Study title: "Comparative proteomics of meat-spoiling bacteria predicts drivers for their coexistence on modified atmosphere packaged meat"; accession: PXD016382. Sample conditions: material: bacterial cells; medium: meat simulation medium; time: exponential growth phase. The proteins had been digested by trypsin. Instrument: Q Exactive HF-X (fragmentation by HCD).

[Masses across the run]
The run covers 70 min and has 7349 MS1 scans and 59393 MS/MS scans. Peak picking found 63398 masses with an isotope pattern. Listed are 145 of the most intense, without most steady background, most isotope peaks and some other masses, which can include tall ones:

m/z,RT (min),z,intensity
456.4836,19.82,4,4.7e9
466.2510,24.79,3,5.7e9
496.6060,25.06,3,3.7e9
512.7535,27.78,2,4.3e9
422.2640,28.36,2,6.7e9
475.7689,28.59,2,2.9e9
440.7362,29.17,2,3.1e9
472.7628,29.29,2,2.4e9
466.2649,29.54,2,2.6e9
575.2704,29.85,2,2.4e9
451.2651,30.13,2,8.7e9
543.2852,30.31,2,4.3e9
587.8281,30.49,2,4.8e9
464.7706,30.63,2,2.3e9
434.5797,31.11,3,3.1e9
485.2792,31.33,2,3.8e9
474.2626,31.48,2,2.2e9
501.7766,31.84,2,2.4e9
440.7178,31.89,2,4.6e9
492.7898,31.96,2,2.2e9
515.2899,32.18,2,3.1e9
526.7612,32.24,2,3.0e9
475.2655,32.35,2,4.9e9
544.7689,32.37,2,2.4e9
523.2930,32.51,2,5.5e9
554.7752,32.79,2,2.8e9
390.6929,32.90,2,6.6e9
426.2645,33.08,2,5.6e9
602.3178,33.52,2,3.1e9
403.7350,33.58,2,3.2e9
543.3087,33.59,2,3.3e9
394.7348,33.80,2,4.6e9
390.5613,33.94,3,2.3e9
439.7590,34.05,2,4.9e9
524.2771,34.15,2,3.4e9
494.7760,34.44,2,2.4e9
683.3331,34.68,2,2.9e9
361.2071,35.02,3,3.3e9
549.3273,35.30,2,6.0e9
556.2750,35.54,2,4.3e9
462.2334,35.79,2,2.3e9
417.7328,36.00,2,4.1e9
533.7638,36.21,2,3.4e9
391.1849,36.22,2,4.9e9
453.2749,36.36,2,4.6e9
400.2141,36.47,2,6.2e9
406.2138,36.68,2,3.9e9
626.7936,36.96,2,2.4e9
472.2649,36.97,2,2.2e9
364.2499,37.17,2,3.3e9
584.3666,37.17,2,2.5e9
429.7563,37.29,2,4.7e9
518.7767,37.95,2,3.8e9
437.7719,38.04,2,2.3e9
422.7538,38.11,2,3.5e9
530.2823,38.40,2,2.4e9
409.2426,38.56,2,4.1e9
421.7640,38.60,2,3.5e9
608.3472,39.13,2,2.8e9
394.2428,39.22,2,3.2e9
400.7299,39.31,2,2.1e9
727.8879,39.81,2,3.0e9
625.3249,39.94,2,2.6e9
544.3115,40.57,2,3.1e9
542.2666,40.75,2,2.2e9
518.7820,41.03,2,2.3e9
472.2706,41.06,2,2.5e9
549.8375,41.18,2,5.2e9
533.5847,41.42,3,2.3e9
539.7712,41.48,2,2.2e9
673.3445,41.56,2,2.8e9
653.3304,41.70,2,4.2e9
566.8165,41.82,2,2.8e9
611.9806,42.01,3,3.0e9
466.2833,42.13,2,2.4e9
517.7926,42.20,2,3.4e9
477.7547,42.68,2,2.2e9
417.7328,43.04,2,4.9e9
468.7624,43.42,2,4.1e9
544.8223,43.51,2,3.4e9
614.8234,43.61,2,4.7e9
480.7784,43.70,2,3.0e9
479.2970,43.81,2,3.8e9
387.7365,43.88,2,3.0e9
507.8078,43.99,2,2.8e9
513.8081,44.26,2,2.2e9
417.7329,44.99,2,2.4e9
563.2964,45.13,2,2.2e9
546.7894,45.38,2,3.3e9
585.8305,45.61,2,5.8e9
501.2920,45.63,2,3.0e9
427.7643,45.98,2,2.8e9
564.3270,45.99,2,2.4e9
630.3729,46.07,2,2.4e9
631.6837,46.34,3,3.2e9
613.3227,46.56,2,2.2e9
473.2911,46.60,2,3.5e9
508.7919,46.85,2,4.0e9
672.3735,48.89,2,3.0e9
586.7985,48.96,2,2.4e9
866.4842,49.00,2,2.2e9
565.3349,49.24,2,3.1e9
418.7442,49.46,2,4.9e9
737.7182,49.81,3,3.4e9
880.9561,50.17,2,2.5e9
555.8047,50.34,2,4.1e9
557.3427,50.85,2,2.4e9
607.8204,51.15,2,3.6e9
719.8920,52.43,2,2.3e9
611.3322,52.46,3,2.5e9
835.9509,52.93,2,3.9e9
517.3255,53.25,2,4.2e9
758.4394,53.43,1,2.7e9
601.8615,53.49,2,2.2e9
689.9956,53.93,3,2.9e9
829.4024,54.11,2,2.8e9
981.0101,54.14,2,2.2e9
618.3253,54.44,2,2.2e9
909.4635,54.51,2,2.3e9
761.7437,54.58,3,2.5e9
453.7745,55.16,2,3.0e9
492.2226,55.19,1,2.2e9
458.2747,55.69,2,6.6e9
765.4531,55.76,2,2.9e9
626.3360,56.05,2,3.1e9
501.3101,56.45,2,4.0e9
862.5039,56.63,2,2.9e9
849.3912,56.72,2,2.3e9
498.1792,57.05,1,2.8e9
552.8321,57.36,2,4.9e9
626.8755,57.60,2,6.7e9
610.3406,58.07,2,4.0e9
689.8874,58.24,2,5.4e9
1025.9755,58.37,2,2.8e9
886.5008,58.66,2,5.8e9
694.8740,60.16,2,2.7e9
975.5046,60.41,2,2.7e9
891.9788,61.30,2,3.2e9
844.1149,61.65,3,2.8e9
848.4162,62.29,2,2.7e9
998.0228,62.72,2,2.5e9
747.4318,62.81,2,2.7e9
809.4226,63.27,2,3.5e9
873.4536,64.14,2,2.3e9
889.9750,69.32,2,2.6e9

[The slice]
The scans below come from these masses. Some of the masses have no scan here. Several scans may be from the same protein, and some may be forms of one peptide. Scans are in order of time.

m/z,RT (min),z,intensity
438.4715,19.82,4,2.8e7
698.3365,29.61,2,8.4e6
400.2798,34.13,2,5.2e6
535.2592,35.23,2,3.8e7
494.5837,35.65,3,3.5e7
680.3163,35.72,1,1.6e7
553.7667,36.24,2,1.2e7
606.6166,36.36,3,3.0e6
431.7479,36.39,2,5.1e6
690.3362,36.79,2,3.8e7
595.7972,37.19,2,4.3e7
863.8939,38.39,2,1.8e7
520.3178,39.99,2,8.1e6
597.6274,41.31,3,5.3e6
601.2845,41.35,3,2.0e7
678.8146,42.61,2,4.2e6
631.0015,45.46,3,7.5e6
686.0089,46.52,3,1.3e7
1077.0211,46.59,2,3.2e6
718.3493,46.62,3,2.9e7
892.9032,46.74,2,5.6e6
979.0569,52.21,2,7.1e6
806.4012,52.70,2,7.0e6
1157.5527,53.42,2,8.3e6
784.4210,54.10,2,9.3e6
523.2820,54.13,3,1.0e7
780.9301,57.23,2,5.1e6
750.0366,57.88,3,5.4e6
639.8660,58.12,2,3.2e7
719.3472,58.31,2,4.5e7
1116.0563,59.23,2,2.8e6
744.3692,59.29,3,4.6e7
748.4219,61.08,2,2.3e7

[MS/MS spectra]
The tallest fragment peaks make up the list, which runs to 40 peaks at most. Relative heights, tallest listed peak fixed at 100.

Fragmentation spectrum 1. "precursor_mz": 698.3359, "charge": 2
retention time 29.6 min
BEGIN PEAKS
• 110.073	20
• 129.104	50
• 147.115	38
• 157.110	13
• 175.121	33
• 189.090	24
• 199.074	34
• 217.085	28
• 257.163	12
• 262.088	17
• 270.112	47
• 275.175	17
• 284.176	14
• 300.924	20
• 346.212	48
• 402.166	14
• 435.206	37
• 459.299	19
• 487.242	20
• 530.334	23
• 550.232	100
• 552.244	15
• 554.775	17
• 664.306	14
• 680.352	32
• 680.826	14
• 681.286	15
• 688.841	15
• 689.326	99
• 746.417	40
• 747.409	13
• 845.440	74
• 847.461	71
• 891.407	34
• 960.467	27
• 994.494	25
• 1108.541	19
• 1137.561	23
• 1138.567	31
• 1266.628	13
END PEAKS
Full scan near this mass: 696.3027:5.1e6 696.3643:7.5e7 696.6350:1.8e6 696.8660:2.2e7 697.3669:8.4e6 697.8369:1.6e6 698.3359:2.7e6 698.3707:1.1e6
Putative peptide: DTANM[Oxidation]TSEALAQK 0.99
Protein: M3 family oligoendopeptidase (C122C_0858, A0A9Q3SW36)
Matched peaks:
689.326,p-H2O²⁺
847.461,y8
129.104,y1-H2O
346.212,y3
270.112,b3-H2O
746.417,y7
147.115,y1
199.074,b2-H2O
217.085,b2
994.494,y9
189.090,a2
530.334,y5
459.299,y4
1108.541,y10
275.175,y2
554.775,y10²⁺
262.088,internal-NM[Oxidation]
402.166,b4
257.163,y2-H2O

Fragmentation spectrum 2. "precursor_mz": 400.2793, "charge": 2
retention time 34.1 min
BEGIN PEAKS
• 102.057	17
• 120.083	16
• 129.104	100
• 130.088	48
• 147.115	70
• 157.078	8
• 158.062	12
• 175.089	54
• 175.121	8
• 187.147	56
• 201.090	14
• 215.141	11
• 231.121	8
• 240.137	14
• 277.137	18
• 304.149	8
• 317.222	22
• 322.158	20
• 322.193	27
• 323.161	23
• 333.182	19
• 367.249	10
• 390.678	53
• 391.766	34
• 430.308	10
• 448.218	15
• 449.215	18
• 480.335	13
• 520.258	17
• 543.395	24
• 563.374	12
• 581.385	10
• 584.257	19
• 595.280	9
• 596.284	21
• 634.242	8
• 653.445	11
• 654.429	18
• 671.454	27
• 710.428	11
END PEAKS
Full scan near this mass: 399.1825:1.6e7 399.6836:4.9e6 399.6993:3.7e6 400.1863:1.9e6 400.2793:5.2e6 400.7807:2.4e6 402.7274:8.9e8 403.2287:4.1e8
Putative peptide: KQLLGLK 0.98
Protein: M3 family oligoendopeptidase (C122C_0858, A0A9Q3SW36)
Matched peaks:
129.104,y1-H2O
147.115,y1
130.088,y1-NH3
391.766,p-NH3²⁺
671.454,y6
543.395,y5
317.222,y3
654.429,y6-NH3
240.137,b2-NH3
653.445,b6
430.308,y4

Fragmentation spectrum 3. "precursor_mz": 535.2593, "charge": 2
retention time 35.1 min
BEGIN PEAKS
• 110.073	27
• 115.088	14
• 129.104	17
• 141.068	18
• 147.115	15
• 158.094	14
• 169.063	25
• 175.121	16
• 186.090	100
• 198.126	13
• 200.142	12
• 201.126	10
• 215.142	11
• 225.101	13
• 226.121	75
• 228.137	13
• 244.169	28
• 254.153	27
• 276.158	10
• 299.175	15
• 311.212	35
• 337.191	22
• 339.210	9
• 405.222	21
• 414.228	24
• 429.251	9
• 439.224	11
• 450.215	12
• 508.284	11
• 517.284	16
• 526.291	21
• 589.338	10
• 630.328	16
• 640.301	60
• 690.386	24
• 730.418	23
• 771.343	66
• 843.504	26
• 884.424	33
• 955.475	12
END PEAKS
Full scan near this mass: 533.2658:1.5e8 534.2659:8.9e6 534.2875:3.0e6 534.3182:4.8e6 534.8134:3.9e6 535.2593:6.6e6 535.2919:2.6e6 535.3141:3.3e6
Putative peptide: ANIMSNYEK 0.99
Protein: M3 family oligoendopeptidase (C122C_0858, A0A9Q3SW36)
Matched peaks:
186.090,b2
771.343,y6
640.301,y5
884.424,y7
169.063,b2-NH3
129.104,y1-H2O
147.115,y1
299.175,b3
158.094,a2
439.224,y3
276.158,y2

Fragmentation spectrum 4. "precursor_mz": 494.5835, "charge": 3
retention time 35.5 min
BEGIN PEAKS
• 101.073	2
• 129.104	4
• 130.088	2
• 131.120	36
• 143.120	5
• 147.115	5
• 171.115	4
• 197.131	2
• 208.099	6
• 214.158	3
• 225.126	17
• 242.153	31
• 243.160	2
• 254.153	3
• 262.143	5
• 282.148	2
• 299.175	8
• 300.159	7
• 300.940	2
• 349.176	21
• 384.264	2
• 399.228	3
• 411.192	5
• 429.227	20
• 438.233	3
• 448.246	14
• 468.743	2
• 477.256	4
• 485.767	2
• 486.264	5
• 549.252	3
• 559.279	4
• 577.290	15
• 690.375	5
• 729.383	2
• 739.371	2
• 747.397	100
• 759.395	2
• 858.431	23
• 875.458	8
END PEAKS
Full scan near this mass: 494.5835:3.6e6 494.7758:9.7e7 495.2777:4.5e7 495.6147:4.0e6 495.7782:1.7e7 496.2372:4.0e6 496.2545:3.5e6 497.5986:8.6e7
Putative peptide: QSHLEQPLEMNR 0.60
Protein: M3 family oligoendopeptidase (C122C_0858, A0A9Q3SW36), if the peptide is right
Matched peaks:
549.252,y4
759.395,y6
101.073,a1

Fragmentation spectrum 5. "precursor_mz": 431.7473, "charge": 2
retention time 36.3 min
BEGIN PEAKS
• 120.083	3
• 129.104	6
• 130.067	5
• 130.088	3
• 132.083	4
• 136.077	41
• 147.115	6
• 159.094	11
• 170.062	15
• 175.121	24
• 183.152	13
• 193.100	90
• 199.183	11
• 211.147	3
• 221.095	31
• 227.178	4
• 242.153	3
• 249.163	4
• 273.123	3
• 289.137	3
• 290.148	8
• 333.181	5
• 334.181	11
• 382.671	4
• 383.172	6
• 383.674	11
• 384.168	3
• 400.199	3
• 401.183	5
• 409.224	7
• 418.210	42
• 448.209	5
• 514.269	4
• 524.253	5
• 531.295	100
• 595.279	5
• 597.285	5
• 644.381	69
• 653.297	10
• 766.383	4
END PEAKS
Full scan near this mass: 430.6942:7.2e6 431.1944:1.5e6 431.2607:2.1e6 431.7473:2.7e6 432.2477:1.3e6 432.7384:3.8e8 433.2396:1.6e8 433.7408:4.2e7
Putative peptide: unknown

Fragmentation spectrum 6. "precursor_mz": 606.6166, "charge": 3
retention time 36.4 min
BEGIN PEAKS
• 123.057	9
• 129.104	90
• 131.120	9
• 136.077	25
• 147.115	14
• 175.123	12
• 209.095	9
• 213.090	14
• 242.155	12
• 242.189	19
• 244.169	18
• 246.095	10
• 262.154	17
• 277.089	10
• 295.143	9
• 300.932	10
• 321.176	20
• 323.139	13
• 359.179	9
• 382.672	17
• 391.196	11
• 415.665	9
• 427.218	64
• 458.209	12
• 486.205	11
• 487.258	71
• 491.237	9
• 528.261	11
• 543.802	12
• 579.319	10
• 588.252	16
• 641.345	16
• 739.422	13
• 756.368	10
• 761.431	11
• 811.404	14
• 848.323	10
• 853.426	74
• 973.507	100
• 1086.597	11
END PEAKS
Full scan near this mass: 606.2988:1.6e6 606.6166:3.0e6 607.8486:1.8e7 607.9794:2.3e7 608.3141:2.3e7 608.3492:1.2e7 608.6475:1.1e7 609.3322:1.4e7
Putative peptide: QPGGYM[Oxidation]ESVPDLHESR 0.90
Protein: M3 family oligoendopeptidase (C122C_0858, A0A9Q3SW36)
Matched peaks:
853.426,y7
427.218,y7²⁺
136.077,immonium Y
321.176,y5²⁺
262.154,y2
641.345,y5
323.139,b4-NH3
175.123,y1
486.205,b5-NH3
391.196,y3
528.261,y4
756.368,y6
209.095,b2-NH3

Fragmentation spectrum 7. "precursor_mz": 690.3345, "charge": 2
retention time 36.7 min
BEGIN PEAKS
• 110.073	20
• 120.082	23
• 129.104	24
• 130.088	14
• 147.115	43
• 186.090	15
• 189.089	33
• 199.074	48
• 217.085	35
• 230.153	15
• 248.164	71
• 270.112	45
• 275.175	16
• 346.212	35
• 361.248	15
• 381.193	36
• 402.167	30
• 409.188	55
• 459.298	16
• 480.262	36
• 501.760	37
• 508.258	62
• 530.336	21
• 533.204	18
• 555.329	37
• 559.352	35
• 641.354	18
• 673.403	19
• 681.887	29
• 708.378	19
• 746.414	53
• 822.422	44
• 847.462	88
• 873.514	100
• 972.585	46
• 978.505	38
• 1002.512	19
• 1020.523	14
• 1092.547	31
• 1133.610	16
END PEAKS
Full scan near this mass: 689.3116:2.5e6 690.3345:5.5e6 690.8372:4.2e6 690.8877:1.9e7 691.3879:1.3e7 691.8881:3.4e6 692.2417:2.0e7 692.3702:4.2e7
Against scan 1, the neutral mass is about 16.00 Da lighter. Shared peaks include that scan's b4, y1, y2, y3, y4, y5, y7 and y8. Moved by the same mass: that scan's y9 to 978.505, y10 to 1092.547.
Putative peptide: DTANMTSEALAQK 0.99
Protein: M3 family oligoendopeptidase (C122C_0858, A0A9Q3SW36)
Matched peaks:
847.462,y8
746.414,y7
199.074,b2-H2O
270.112,b3-H2O
147.115,y1
978.505,y9
346.212,y3
217.085,b2
189.089,a2
1092.547,y10
402.167,b4
129.104,y1-H2O
530.336,y5
533.204,b5
459.298,y4
275.175,y2
186.090,internal-AN
130.088,y1-NH3
Probably mixed in: VGDHVSINPTITK (2+), giving y2 248.164, y3 361.248, b4 409.188, b5 508.258, y5 559.352, b7 708.378, b8 822.422, y8 873.514, y9 972.585, b10 1020.523, b11 1133.610

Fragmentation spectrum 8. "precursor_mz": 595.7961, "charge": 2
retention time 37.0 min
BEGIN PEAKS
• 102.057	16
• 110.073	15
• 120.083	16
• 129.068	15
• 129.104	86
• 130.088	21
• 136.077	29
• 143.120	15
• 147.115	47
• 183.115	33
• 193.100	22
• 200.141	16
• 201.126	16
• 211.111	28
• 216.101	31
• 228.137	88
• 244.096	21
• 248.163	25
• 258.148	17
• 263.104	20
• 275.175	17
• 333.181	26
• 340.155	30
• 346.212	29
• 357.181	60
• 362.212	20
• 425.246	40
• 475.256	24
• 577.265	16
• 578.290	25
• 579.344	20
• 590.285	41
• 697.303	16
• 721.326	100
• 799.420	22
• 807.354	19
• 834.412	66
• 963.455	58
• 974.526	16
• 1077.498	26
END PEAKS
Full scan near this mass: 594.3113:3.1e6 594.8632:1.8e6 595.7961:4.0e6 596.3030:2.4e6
Putative peptide: LNELMDEAQK 0.99
Protein: M3 family oligoendopeptidase (C122C_0858, A0A9Q3SW36) (or a close relative)
Matched peaks:
721.326,y6
228.137,b2
129.104,y1-H2O
834.412,y7
357.181,b3
963.455,y8
147.115,y1
590.285,y5
216.101,internal-NE-CO
340.155,b3-NH3
346.212,y3
211.111,b2-NH3
1077.498,y9
475.256,y4
130.088,y1-NH3
244.096,internal-NE
258.148,y2-NH3
275.175,y2
200.141,a2
102.057,immonium E

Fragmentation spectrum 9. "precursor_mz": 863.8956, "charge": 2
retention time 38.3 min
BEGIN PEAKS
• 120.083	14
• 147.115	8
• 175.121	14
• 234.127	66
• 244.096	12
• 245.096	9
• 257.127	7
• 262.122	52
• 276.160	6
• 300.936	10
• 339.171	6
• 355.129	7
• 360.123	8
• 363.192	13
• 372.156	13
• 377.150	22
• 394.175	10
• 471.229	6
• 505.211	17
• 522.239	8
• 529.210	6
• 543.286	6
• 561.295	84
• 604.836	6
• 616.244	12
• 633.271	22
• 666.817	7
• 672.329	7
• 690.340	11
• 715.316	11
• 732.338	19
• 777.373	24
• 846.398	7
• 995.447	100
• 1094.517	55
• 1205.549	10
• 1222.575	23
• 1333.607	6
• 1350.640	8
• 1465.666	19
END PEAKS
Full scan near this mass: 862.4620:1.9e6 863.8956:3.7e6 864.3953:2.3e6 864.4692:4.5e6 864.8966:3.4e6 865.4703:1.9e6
Putative peptide: NFDQQVMSSEPTSEK 0.99
Protein: M3 family oligoendopeptidase (C122C_0858, A0A9Q3SW36)
Matched peaks:
995.447,y9
561.295,y5
234.127,a2
1094.517,y10
262.122,b2
777.373,y7
1222.575,y11
633.271,b5
377.150,b3
732.338,b6
1465.666,y13
505.211,b4
120.083,immonium F
372.156,internal-DQQ
363.192,y3
244.096,internal-DQ
616.244,b5-NH3
690.340,y6
715.316,b6-NH3
1205.549,y11-NH3
245.096,b2-NH3
1350.640,y12
147.115,y1
360.123,b3-NH3
666.817,y12-H2O²⁺
846.398,y8-H2O
672.329,y6-H2O
257.127,internal-QQ
471.229,internal-DQQV
543.286,y5-H2O
1333.607,y12-NH3
276.160,y2

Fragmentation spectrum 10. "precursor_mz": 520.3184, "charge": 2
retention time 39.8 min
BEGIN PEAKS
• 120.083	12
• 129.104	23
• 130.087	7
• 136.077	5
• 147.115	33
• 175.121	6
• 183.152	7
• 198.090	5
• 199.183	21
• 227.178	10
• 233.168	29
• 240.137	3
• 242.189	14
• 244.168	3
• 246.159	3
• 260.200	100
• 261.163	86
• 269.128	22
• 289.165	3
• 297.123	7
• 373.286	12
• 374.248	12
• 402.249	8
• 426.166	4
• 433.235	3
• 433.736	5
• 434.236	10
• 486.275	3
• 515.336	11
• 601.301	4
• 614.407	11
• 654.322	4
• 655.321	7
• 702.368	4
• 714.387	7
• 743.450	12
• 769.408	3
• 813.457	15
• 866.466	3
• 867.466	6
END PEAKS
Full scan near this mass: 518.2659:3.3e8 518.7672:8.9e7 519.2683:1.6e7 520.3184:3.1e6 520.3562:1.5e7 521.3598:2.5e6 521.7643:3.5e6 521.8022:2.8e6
Putative peptide: IIVLDNQPK 0.99
Protein: histidine kinase (C122C_1499, A0A9Q3SX37)
Matched peaks:
147.115,y1
129.104,y1-H2O
199.183,a2
813.457,y7
227.178,b2
130.087,y1-NH3
714.387,y6
601.301,y5
244.168,y2
486.275,y4

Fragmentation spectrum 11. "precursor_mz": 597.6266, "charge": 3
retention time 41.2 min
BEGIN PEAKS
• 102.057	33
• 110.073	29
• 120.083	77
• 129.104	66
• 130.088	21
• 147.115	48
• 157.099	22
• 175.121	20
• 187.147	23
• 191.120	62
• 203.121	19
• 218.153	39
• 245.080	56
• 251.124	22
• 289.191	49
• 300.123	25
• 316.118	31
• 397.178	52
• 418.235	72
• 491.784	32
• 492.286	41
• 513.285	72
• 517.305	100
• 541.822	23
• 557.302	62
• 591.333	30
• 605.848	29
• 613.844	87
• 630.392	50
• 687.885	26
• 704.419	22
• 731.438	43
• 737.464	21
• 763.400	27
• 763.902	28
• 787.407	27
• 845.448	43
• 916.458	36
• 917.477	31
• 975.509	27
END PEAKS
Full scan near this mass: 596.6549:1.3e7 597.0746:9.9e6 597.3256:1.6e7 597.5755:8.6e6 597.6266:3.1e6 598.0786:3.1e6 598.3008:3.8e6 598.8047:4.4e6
Putative peptide: AFENNWIESENRPGK 0.60
Protein: M3 family oligoendopeptidase (C122C_0858, A0A9Q3SW36), if the peptide is right
Matched peaks:
120.083,immonium F
191.120,a2
147.115,y1
916.458,y8
787.407,y7
130.088,y1-NH3

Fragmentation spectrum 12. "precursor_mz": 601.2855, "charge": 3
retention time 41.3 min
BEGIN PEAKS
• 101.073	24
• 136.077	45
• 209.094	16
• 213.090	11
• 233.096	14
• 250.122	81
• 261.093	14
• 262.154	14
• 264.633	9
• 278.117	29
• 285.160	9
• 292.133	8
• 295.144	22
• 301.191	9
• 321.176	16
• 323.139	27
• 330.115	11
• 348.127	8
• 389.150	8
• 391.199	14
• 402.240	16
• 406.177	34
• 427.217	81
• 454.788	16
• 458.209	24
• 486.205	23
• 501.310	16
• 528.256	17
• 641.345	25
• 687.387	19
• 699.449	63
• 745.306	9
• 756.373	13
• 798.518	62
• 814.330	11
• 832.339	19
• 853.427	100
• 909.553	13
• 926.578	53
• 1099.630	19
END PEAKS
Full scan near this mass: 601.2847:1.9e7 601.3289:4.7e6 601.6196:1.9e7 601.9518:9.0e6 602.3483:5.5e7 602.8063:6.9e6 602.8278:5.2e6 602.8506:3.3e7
Compared with scan 6, the neutral mass is about 15.99 Da lighter. The peaks in common include that scan's y2, y3, y4, y5, y5²⁺, y6, y7 and y7²⁺.
Putative peptide: QPGGYMESVPDLHESR 0.90
Protein: M3 family oligoendopeptidase (C122C_0858, A0A9Q3SW36)
Matched peaks:
853.427,y7
427.217,y7²⁺
136.077,immonium Y
278.117,internal-GGY
323.139,b4-NH3
641.345,y5
101.073,a1
486.205,b5-NH3
832.339,b8-H2O
528.256,y4
209.094,b2-NH3
321.176,y5²⁺
262.154,y2
233.096,internal-ME-CO
391.199,y3
261.093,internal-ME
756.373,y6
213.090,internal-PD
330.115,internal-MES-H2O
264.633,y4²⁺
745.306,b7-H2O
348.127,internal-MES

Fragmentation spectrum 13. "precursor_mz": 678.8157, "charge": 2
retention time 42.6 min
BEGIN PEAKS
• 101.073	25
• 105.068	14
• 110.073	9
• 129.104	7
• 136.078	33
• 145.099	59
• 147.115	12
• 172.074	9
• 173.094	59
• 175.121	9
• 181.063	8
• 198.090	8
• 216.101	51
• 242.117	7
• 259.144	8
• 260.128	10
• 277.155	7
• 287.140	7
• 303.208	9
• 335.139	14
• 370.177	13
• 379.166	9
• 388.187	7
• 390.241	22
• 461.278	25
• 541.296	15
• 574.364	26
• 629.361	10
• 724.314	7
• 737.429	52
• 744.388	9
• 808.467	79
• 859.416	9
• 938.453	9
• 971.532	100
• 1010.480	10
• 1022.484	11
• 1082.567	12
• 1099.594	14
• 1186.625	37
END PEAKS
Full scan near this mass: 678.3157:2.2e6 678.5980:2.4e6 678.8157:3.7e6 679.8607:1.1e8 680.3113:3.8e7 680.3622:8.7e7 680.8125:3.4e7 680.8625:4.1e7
Putative peptide: MSQATLDTM[Oxidation]WR as its M+1 isotope 0.25
Protein: M3 family oligoendopeptidase (C122C_0858, A0A9Q3SW36), if the peptide is right
Matched peaks:
938.453,y7
175.121,y1
724.314,y5

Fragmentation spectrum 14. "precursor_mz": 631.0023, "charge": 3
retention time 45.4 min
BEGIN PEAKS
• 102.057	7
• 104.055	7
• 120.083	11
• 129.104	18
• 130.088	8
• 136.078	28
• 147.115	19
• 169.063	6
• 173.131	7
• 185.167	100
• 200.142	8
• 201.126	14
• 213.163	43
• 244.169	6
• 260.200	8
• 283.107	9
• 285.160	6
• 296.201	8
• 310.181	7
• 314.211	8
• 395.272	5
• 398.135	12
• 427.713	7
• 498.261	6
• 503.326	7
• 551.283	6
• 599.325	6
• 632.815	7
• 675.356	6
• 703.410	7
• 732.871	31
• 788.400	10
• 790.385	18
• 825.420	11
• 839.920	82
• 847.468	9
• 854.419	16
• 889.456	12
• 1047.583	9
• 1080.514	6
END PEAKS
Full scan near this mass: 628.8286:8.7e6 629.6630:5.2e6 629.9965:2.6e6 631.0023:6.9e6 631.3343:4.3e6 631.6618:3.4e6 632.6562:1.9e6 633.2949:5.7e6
Putative peptide: LVVDDRIPEPMQSTYK 0.99
Protein: histidine kinase (C122C_1499, A0A9Q3SX37)
Matched peaks:
185.167,a2
839.920,y14²⁺
213.163,b2
732.871,y12²⁺
136.078,immonium Y
147.115,y1
129.104,y1-H2O
790.385,y13²⁺
854.419,y7
889.456,y15²⁺
130.088,y1-NH3
310.181,y2
104.055,immonium M
102.057,immonium E
427.713,y7²⁺
675.356,y11²⁺
1080.514,y9
498.261,y4

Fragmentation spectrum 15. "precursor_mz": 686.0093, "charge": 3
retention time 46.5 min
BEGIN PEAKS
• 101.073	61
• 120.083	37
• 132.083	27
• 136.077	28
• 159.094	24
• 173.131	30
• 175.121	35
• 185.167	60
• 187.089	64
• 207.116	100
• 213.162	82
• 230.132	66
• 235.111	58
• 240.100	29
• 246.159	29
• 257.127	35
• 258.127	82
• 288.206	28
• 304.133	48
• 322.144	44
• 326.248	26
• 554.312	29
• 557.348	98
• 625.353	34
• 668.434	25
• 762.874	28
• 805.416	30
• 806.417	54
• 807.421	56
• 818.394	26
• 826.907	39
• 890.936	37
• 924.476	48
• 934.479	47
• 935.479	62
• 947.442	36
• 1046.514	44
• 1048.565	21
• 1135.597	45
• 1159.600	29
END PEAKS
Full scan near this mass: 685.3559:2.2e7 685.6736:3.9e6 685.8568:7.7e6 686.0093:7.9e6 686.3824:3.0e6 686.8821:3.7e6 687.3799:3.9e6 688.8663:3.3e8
Putative peptide: AWQQQQDFVNNAAHELR as its M+1 isotope 0.90
Protein: histidine kinase (C122C_1499, A0A9Q3SX37)
Matched peaks:
258.127,b2
230.132,a2
101.073,immonium Q
924.476,y8
826.907,y14-NH3²⁺
890.936,y15-NH3²⁺
120.083,immonium F
257.127,internal-NAA
175.121,y1
625.353,y5
554.312,y4
762.874,y13-NH3²⁺
288.206,y2
159.094,immonium W

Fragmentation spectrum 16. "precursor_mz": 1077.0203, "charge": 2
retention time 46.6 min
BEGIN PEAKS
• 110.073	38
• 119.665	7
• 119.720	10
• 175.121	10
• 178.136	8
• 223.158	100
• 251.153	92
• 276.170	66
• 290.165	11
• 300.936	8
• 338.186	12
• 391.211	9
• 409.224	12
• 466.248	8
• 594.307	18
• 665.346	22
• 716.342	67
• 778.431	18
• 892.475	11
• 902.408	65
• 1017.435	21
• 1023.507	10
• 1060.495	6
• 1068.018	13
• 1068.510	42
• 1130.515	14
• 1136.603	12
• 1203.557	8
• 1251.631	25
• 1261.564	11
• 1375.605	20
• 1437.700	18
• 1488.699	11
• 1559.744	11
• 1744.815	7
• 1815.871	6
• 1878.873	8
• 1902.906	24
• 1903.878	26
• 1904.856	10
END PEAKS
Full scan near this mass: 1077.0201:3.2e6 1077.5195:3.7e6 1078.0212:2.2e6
Putative peptide: HISAGQALNMLDGEPNNDTR 0.99
Protein: M3 family oligoendopeptidase (C122C_0858, A0A9Q3SW36)
Matched peaks:
223.158,a2
251.153,b2
716.342,y6
276.170,y2
902.408,y8
1068.510,p-NH3²⁺
110.073,immonium H
1251.631,b12
665.346,b7
1017.435,y9
1375.605,y12
594.307,b6
1437.700,b14
778.431,b8
1130.515,y10
1068.018,p-H2O²⁺
338.186,b3
409.224,b4
1136.603,b11
1488.699,y13
1261.564,y11
1559.744,y14
892.475,b9
175.121,y1
391.211,b4-H2O
466.248,b5
1744.815,y16

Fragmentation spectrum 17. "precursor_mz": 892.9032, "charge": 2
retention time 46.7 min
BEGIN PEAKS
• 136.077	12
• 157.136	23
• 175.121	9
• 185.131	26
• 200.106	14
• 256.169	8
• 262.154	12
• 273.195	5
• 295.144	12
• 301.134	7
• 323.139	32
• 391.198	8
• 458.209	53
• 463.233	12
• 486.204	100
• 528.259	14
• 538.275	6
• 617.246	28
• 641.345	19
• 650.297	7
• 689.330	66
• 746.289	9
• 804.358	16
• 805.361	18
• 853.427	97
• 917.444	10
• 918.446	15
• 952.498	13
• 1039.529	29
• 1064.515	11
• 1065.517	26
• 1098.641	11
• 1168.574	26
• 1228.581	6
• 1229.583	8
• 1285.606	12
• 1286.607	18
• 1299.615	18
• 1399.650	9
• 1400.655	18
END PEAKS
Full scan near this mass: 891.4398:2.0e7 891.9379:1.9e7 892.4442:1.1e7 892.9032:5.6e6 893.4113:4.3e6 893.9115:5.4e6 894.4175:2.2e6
Relative to scan 12, the neutral mass is about 17.04 Da lighter. The peaks in common include that scan's y2, y3, y4, y5 and y7.
Putative peptide: [Gln->pyro-Glu]-QPGGYMESVPDLHESR 0.90
Protein: M3 family oligoendopeptidase (C122C_0858, A0A9Q3SW36)
Matched peaks:
486.204,b5
853.427,y7
458.209,a5
323.139,b4
1039.529,y9
617.246,b6
1168.574,y10
641.345,y5
1299.615,y11
528.259,y4
952.498,y8
262.154,y2
136.077,immonium Y
463.233,internal-PDLH
295.144,a4
175.121,y1
746.289,b7
391.198,y3

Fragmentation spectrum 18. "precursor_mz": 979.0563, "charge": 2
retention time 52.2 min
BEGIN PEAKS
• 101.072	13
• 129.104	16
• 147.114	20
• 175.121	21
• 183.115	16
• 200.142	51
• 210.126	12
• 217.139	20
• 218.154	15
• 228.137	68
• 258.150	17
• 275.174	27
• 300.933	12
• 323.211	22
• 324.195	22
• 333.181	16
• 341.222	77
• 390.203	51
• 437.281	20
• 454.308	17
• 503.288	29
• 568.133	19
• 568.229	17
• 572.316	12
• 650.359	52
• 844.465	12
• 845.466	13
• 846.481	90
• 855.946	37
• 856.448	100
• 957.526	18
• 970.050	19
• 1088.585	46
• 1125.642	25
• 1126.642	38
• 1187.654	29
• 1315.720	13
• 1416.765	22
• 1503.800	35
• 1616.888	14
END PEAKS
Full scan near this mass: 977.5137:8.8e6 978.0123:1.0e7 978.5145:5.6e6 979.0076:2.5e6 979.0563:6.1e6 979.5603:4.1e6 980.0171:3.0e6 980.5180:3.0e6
Putative peptide: QVLLSTQVNQPVFIDQK 0.99
Protein: histidine kinase (C122C_1499, A0A9Q3SX37)
Matched peaks:
846.481,y7
341.222,b3
228.137,b2
650.359,y5
390.203,y3
200.142,a2
1088.585,y9
1503.800,y13
1187.654,y10
503.288,y4
275.174,y2
1416.765,y12
323.211,b3-H2O
324.195,b3-NH3
147.114,y1
437.281,b4-NH3
970.050,p-H2O²⁺
454.308,b4
258.150,y2-NH3
129.104,y1-H2O
1616.888,y14
1315.720,y11
101.072,a1
572.316,internal-PVFID
210.126,b2-H2O

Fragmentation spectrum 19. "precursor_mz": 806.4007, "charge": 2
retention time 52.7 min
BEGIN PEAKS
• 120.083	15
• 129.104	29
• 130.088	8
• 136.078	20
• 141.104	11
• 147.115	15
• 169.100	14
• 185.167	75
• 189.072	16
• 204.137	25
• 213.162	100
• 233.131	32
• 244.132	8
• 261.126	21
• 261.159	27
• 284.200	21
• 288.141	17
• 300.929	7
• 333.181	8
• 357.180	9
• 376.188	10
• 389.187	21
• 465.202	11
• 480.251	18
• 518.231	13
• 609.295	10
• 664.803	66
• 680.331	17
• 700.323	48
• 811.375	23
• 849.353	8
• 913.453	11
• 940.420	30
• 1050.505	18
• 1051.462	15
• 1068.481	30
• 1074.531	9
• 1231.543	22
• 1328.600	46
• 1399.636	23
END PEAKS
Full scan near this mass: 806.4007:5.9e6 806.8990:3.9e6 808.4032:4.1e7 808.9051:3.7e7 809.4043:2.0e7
Putative peptide: IVAPYQEMAEFEGK 0.99
Protein: histidine kinase (C122C_1499, A0A9Q3SX37)
Matched peaks:
213.162,b2
185.167,a2
664.803,y11²⁺
700.323,y12²⁺
1328.600,y11
233.131,internal-PY-CO
1068.481,y9
940.420,y8
129.104,y1-H2O
204.137,y2
1399.636,y12
811.375,y7
1231.543,y10
284.200,b3
261.126,internal-PY
389.187,internal-PYQ
136.078,immonium Y
480.251,y4
680.331,y6
147.115,y1
1051.462,y9-NH3
120.083,immonium F
169.100,internal-AP
518.231,internal-PYQE
141.104,internal-AP-CO
609.295,y5
333.181,y3
130.088,y1-NH3

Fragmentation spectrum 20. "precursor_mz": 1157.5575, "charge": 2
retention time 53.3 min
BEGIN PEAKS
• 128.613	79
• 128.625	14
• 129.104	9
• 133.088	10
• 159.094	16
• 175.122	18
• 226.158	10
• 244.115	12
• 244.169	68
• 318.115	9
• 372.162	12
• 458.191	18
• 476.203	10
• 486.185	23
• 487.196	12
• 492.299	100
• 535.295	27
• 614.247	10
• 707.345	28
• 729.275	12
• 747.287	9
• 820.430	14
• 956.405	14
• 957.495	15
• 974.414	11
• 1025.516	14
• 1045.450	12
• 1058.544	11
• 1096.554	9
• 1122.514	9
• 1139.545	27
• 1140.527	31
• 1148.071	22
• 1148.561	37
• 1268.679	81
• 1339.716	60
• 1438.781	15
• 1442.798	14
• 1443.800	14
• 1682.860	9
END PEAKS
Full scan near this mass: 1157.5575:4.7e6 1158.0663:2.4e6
Putative peptide: EMGWQDQVAPLTHIGDYQPK as its M+1 isotope 0.90
Protein: M3 family oligoendopeptidase (C122C_0858, A0A9Q3SW36)
Matched peaks:
1268.679,y11
244.169,y2
1339.716,y12
1148.561,p-NH3²⁺
707.345,y6
535.295,y4
486.185,b4-H2O
1148.071,p-H2O²⁺
159.094,immonium W
1438.781,y13
957.495,y8
820.430,y7
956.405,b8-H2O
487.196,internal-GWQD
729.275,b6-H2O
1045.450,b9
1058.544,y9
974.414,b8
226.158,y2-H2O
614.247,b5-H2O
747.287,b6
318.115,b3
129.104,y1-H2O

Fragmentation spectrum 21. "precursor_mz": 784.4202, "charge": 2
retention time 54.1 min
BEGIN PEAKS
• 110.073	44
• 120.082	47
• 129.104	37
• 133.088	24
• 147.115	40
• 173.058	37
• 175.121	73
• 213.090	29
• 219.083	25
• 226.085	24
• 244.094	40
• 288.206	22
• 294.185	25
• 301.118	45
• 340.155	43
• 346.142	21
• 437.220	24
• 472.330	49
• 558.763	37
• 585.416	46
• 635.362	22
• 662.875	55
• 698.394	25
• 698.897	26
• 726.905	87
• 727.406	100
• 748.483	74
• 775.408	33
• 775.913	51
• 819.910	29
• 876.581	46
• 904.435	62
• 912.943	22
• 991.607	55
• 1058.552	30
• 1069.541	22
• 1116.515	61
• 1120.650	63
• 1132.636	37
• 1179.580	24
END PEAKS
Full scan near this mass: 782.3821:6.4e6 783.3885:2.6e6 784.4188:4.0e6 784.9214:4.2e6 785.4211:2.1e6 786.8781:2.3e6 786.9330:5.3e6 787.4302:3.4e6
Putative peptide: DGAGFEDKYIALLR 0.99
Protein: M3 family oligoendopeptidase (C122C_0858, A0A9Q3SW36)
Matched peaks:
727.406,y13²⁺ 13C
726.905,y13²⁺
748.483,y6
175.121,y1
1120.650,y9
662.875,y11²⁺
991.607,y8
775.913,p-NH3²⁺
472.330,y4
120.082,immonium F
876.581,y7
585.416,y5
301.118,b4
244.094,b3
173.058,b2
775.408,p-H2O²⁺
698.897,y12²⁺ 13C
698.394,y12²⁺
226.085,b3-H2O
288.206,y2

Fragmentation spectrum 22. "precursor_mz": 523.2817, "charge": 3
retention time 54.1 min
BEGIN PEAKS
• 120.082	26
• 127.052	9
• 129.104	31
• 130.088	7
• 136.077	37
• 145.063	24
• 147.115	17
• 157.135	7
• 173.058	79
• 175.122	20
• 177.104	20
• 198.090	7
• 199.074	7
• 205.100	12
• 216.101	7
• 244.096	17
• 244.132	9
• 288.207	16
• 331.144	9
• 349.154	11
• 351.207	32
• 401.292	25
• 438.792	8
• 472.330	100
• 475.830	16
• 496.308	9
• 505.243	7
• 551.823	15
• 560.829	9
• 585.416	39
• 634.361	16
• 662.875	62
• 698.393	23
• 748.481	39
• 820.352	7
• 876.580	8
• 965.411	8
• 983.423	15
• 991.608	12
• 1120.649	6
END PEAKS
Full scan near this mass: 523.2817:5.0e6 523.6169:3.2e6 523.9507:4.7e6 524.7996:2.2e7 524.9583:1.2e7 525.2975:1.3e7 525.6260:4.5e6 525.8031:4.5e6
The same neutral mass as scan 21, at another charge and at about the same time. Shared peaks include that scan's y4, y5, y6, y7, y8, y9, y11²⁺ and y12²⁺.
Putative peptide: DGAGFEDKYIALLR 0.99
Protein: M3 family oligoendopeptidase (C122C_0858, A0A9Q3SW36)
Matched peaks:
472.330,y4
173.058,b2
662.875,y11²⁺
748.481,y6
585.416,y5
136.077,immonium Y
120.082,immonium F
401.292,y3
145.063,a2
698.393,y12²⁺
175.122,y1
177.104,internal-GF-CO
244.096,b3
634.361,y10²⁺
288.207,y2
983.423,b9
551.823,y9-H2O²⁺
205.100,internal-GF
991.608,y8
244.132,internal-DK
560.829,y9²⁺
496.308,y8²⁺
965.411,b9-H2O
876.580,y7
438.792,y7²⁺
216.101,a3
820.352,b8
1120.649,y9

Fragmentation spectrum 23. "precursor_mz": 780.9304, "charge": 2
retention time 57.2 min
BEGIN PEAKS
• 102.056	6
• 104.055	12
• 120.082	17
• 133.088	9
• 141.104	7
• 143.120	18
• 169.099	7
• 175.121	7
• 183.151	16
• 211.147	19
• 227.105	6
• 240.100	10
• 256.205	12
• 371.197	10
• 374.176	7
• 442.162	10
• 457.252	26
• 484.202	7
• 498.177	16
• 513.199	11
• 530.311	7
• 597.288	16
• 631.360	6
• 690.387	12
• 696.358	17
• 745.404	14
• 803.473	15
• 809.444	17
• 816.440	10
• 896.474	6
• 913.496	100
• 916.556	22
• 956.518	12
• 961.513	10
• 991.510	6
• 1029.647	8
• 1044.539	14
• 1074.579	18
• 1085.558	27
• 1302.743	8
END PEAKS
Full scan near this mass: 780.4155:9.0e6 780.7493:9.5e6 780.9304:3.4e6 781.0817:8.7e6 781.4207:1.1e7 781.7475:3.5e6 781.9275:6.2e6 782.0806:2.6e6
Putative peptide: EQSDAIILSLSEVR as its M+1 isotope 0.90
Protein: histidine kinase (C122C_1499, A0A9Q3SX37)
Matched peaks:
916.556,y8
803.473,y7
690.387,y6
513.199,b5-H2O
442.162,b4-H2O
240.100,b2-H2O
1029.647,y9
1302.743,y12
175.121,y1
102.056,a1

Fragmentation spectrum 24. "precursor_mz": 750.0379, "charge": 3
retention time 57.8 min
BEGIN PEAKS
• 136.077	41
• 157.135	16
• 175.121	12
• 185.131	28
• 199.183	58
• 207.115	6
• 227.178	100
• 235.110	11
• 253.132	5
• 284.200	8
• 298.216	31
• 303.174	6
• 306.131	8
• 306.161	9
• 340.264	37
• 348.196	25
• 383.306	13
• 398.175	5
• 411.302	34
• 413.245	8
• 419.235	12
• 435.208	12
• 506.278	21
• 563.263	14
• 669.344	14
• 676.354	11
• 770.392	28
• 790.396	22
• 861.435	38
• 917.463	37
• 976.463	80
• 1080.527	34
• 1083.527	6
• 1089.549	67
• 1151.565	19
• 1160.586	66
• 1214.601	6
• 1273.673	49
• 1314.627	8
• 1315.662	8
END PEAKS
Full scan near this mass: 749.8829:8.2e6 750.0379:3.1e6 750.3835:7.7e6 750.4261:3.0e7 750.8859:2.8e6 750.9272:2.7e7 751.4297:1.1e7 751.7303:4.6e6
Putative peptide: no reliable match

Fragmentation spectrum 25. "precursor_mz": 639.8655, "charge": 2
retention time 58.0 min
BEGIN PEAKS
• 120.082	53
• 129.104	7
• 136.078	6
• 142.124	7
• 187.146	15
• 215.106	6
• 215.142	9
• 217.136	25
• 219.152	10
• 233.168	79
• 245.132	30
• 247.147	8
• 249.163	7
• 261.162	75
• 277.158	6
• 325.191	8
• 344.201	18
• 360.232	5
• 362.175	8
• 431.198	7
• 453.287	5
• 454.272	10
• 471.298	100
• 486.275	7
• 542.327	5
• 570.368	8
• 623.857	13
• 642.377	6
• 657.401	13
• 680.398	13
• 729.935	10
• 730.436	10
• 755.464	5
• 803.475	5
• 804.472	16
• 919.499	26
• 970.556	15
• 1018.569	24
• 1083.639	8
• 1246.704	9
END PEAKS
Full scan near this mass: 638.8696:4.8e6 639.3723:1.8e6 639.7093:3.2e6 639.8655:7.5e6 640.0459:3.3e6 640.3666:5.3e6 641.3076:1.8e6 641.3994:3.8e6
Putative peptide: LFVDFSVPLNK 0.99
Protein: M3 family oligoendopeptidase (C122C_0858, A0A9Q3SW36)
Matched peaks:
471.298,y4
233.168,a2
261.162,b2
120.082,immonium F
919.499,y8
1018.569,b9
804.472,y7
657.401,y6
219.152,internal-FV-CO
454.272,y4-NH3
362.175,internal-FVD
247.147,internal-FV
570.368,y5
325.191,internal-PLN
129.104,y1-H2O
215.106,internal-VD
360.232,b3
453.287,y4-H2O

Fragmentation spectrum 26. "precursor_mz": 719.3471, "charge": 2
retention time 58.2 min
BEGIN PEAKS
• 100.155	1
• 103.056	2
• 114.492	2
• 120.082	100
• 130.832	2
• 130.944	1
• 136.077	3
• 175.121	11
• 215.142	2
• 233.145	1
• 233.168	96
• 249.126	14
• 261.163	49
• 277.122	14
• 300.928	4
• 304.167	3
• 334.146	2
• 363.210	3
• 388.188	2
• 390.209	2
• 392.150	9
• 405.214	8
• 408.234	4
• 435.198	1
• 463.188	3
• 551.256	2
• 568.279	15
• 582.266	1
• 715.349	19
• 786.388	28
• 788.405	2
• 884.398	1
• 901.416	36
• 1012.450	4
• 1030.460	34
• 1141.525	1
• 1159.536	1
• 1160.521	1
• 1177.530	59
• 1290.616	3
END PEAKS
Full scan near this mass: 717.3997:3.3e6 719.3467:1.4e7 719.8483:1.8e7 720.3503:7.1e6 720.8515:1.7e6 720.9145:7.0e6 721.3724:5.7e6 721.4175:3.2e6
Putative peptide: FLFEDAFYTER 0.99
Protein: M3 family oligoendopeptidase (C122C_0858, A0A9Q3SW36)
Matched peaks:
120.082,immonium F
233.168,a2
1177.530,y9
261.163,b2
901.416,y7
1030.460,y8
786.388,y6
715.349,y5
568.279,y4
277.122,internal-FE
249.126,internal-FE-CO
175.121,y1
392.150,internal-FED
405.214,y3
1012.450,y8-H2O
408.234,b3
304.167,y2
463.188,internal-FEDA
1290.616,y10
136.077,immonium Y
334.146,internal-DAF
551.256,y4-NH3
390.209,internal-LFE
388.188,y3-NH3

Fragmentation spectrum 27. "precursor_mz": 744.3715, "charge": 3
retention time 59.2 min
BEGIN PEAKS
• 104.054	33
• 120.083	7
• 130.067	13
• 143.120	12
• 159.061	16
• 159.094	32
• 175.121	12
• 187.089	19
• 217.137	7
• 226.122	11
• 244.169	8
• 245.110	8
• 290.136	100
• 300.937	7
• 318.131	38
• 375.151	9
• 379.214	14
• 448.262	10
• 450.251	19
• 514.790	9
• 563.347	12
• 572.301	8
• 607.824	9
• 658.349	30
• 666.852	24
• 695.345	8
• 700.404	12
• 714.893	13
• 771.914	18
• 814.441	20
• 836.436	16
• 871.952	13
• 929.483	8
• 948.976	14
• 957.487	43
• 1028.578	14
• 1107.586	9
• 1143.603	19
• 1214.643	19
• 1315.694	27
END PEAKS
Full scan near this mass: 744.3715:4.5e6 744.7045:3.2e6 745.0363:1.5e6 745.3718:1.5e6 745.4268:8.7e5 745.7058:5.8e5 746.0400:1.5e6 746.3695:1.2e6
Putative peptide: MWGNAENLTADTLNHLAGFR 0.99
Protein: M3 family oligoendopeptidase (C122C_0858, A0A9Q3SW36)
Matched peaks:
290.136,a2
957.487,y18²⁺
318.131,b2
104.054,immonium M
159.094,immonium W
658.349,y12²⁺
1315.694,y12
814.441,y7
450.251,y4
1214.643,y11
1143.603,y10
771.914,y14²⁺
836.436,y15²⁺
948.976,y18-NH3²⁺
379.214,y3
1028.578,y9
714.893,y13²⁺
871.952,y16²⁺
700.404,y6
175.121,y1
607.824,y11²⁺
514.790,y9²⁺
375.151,b3
572.301,y10²⁺
120.083,immonium F

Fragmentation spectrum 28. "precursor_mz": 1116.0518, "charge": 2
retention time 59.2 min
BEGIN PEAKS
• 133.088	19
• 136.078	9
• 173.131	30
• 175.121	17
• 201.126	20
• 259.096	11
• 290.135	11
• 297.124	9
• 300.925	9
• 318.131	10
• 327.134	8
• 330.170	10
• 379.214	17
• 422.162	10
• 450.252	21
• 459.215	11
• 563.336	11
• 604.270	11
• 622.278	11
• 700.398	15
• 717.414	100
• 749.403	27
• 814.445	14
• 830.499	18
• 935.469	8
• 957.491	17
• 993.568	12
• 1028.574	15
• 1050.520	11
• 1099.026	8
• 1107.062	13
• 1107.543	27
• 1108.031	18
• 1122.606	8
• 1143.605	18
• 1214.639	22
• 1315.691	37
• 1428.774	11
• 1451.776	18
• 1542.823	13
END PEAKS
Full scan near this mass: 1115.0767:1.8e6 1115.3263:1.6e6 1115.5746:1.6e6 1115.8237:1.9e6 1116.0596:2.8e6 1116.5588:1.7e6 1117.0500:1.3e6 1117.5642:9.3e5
Same neutral mass as scan 27, in a different charge state and at about the same time. Recurring here: scan 27's y4, y6, y7, y9, y10, y11, y12 and y18²⁺.
Putative peptide: MWGNAENLTADTLNHLAGFR 0.99
Protein: M3 family oligoendopeptidase (C122C_0858, A0A9Q3SW36)
Matched peaks:
1315.691,y12
1107.543,p-NH3²⁺
1214.639,y11
450.252,y4
1143.605,y10
957.491,y18²⁺
379.214,y3
175.121,y1
700.398,y6
1028.574,y9
814.445,y7
1542.823,y14
563.336,y5
1050.520,y19²⁺
290.135,a2
1428.774,y13
318.131,b2
330.170,internal-DTL

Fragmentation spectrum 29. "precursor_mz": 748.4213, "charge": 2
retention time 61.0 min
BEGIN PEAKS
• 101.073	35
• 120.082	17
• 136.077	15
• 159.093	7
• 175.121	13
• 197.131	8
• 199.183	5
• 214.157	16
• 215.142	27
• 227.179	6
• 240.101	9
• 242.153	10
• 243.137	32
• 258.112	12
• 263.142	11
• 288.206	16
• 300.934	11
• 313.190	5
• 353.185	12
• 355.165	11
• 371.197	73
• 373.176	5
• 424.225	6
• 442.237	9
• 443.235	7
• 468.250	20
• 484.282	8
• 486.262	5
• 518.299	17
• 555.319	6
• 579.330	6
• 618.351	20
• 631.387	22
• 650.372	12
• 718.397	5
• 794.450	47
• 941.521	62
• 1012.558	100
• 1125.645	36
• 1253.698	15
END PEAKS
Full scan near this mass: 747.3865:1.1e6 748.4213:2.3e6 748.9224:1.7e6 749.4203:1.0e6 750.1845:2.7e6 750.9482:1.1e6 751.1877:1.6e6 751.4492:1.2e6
Putative peptide: LEQIAFYLTELR 0.99
Protein: M3 family oligoendopeptidase (C122C_0858, A0A9Q3SW36)
Matched peaks:
1012.558,y8
371.197,b3
941.521,y7
794.450,y6
1125.645,y9
101.073,immonium Q
243.137,b2
215.142,a2
631.387,y5
618.351,y10-H2O²⁺
120.082,immonium F
518.299,y4
214.157,internal-QI-CO
288.206,y2
1253.698,y10
136.077,immonium Y
175.121,y1
353.185,b3-H2O
258.112,internal-EQ
242.153,internal-QI
240.101,internal-EQ-H2O
442.237,internal-EQIA
484.282,b4
555.319,b5
424.225,internal-FYL
313.190,internal-QIA

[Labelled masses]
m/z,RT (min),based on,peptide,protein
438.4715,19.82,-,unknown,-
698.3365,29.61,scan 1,DTANM[Oxidation]TSEALAQK,M3 family oligoendopeptidase (A0A9Q3SW36)
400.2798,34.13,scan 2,KQLLGLK,M3 family oligoendopeptidase (A0A9Q3SW36)
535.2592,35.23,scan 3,ANIMSNYEK,M3 family oligoendopeptidase (A0A9Q3SW36)
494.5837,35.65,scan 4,QSHLEQPLEMNR (uncertain),"M3 family oligoendopeptidase (A0A9Q3SW36), if the peptide is right"
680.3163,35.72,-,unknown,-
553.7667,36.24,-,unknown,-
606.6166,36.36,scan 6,QPGGYM[Oxidation]ESVPDLHESR,M3 family oligoendopeptidase (A0A9Q3SW36)
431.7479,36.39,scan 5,unknown,-
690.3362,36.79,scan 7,DTANMTSEALAQK,M3 family oligoendopeptidase (A0A9Q3SW36)
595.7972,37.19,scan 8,LNELMDEAQK,M3 family oligoendopeptidase (A0A9Q3SW36) (or a close relative)
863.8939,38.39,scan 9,NFDQQVMSSEPTSEK,M3 family oligoendopeptidase (A0A9Q3SW36)
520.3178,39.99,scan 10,IIVLDNQPK,histidine kinase (A0A9Q3SX37)
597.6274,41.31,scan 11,AFENNWIESENRPGK (uncertain),"M3 family oligoendopeptidase (A0A9Q3SW36), if the peptide is right"
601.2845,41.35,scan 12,QPGGYMESVPDLHESR,M3 family oligoendopeptidase (A0A9Q3SW36)
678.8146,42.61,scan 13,MSQATLDTM[Oxidation]WR as its M+1 isotope (only a guess),"M3 family oligoendopeptidase (A0A9Q3SW36), if the peptide is right"
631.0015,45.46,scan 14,LVVDDRIPEPMQSTYK,histidine kinase (A0A9Q3SX37)
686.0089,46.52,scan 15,AWQQQQDFVNNAAHELR as its M+1 isotope,histidine kinase (A0A9Q3SX37)
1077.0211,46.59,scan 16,HISAGQALNMLDGEPNNDTR,M3 family oligoendopeptidase (A0A9Q3SW36)
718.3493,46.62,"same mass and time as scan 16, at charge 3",HISAGQALNMLDGEPNNDTR,M3 family oligoendopeptidase (A0A9Q3SW36)
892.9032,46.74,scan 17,[Gln->pyro-Glu]-QPGGYMESVPDLHESR,M3 family oligoendopeptidase (A0A9Q3SW36)
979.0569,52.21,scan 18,QVLLSTQVNQPVFIDQK,histidine kinase (A0A9Q3SX37)
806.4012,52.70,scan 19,IVAPYQEMAEFEGK,histidine kinase (A0A9Q3SX37)
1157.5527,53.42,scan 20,EMGWQDQVAPLTHIGDYQPK as its M+1 isotope,M3 family oligoendopeptidase (A0A9Q3SW36)
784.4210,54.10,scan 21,DGAGFEDKYIALLR,M3 family oligoendopeptidase (A0A9Q3SW36)
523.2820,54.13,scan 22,DGAGFEDKYIALLR,M3 family oligoendopeptidase (A0A9Q3SW36)
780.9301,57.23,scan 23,EQSDAIILSLSEVR as its M+1 isotope,histidine kinase (A0A9Q3SX37)
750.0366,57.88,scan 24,unknown,-
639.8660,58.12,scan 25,LFVDFSVPLNK,M3 family oligoendopeptidase (A0A9Q3SW36)
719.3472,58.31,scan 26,FLFEDAFYTER,M3 family oligoendopeptidase (A0A9Q3SW36)
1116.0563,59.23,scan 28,MWGNAENLTADTLNHLAGFR,M3 family oligoendopeptidase (A0A9Q3SW36)
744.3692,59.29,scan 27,MWGNAENLTADTLNHLAGFR,M3 family oligoendopeptidase (A0A9Q3SW36)
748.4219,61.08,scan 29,LEQIAFYLTELR,M3 family oligoendopeptidase (A0A9Q3SW36)

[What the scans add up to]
- Scans 1, 2, 3, 6, 7, 8, 9, 12, 16, 17, 20, 21, 22, 25, 26, 27, 28 and 29: 13 peptides of M3 family oligoendopeptidase (C122C_0858, A0A9Q3SW36). These scans cover residues 35-49, 94-104, 126-137, 188-236, 285-311, 355-370, 460-470, 480-489 and 539-565 of its 599 residues. 1 of the peptides could also come from a close relative. Scans 4, 11 and 13 may belong here too.
- Scans 10, 14, 15, 18, 19 and 23: 6 peptides of histidine kinase (C122C_1499, A0A9Q3SX37). These scans cover residues 92-107, 202-218, 241-254, 290-320 and 409-417 of its 427 residues.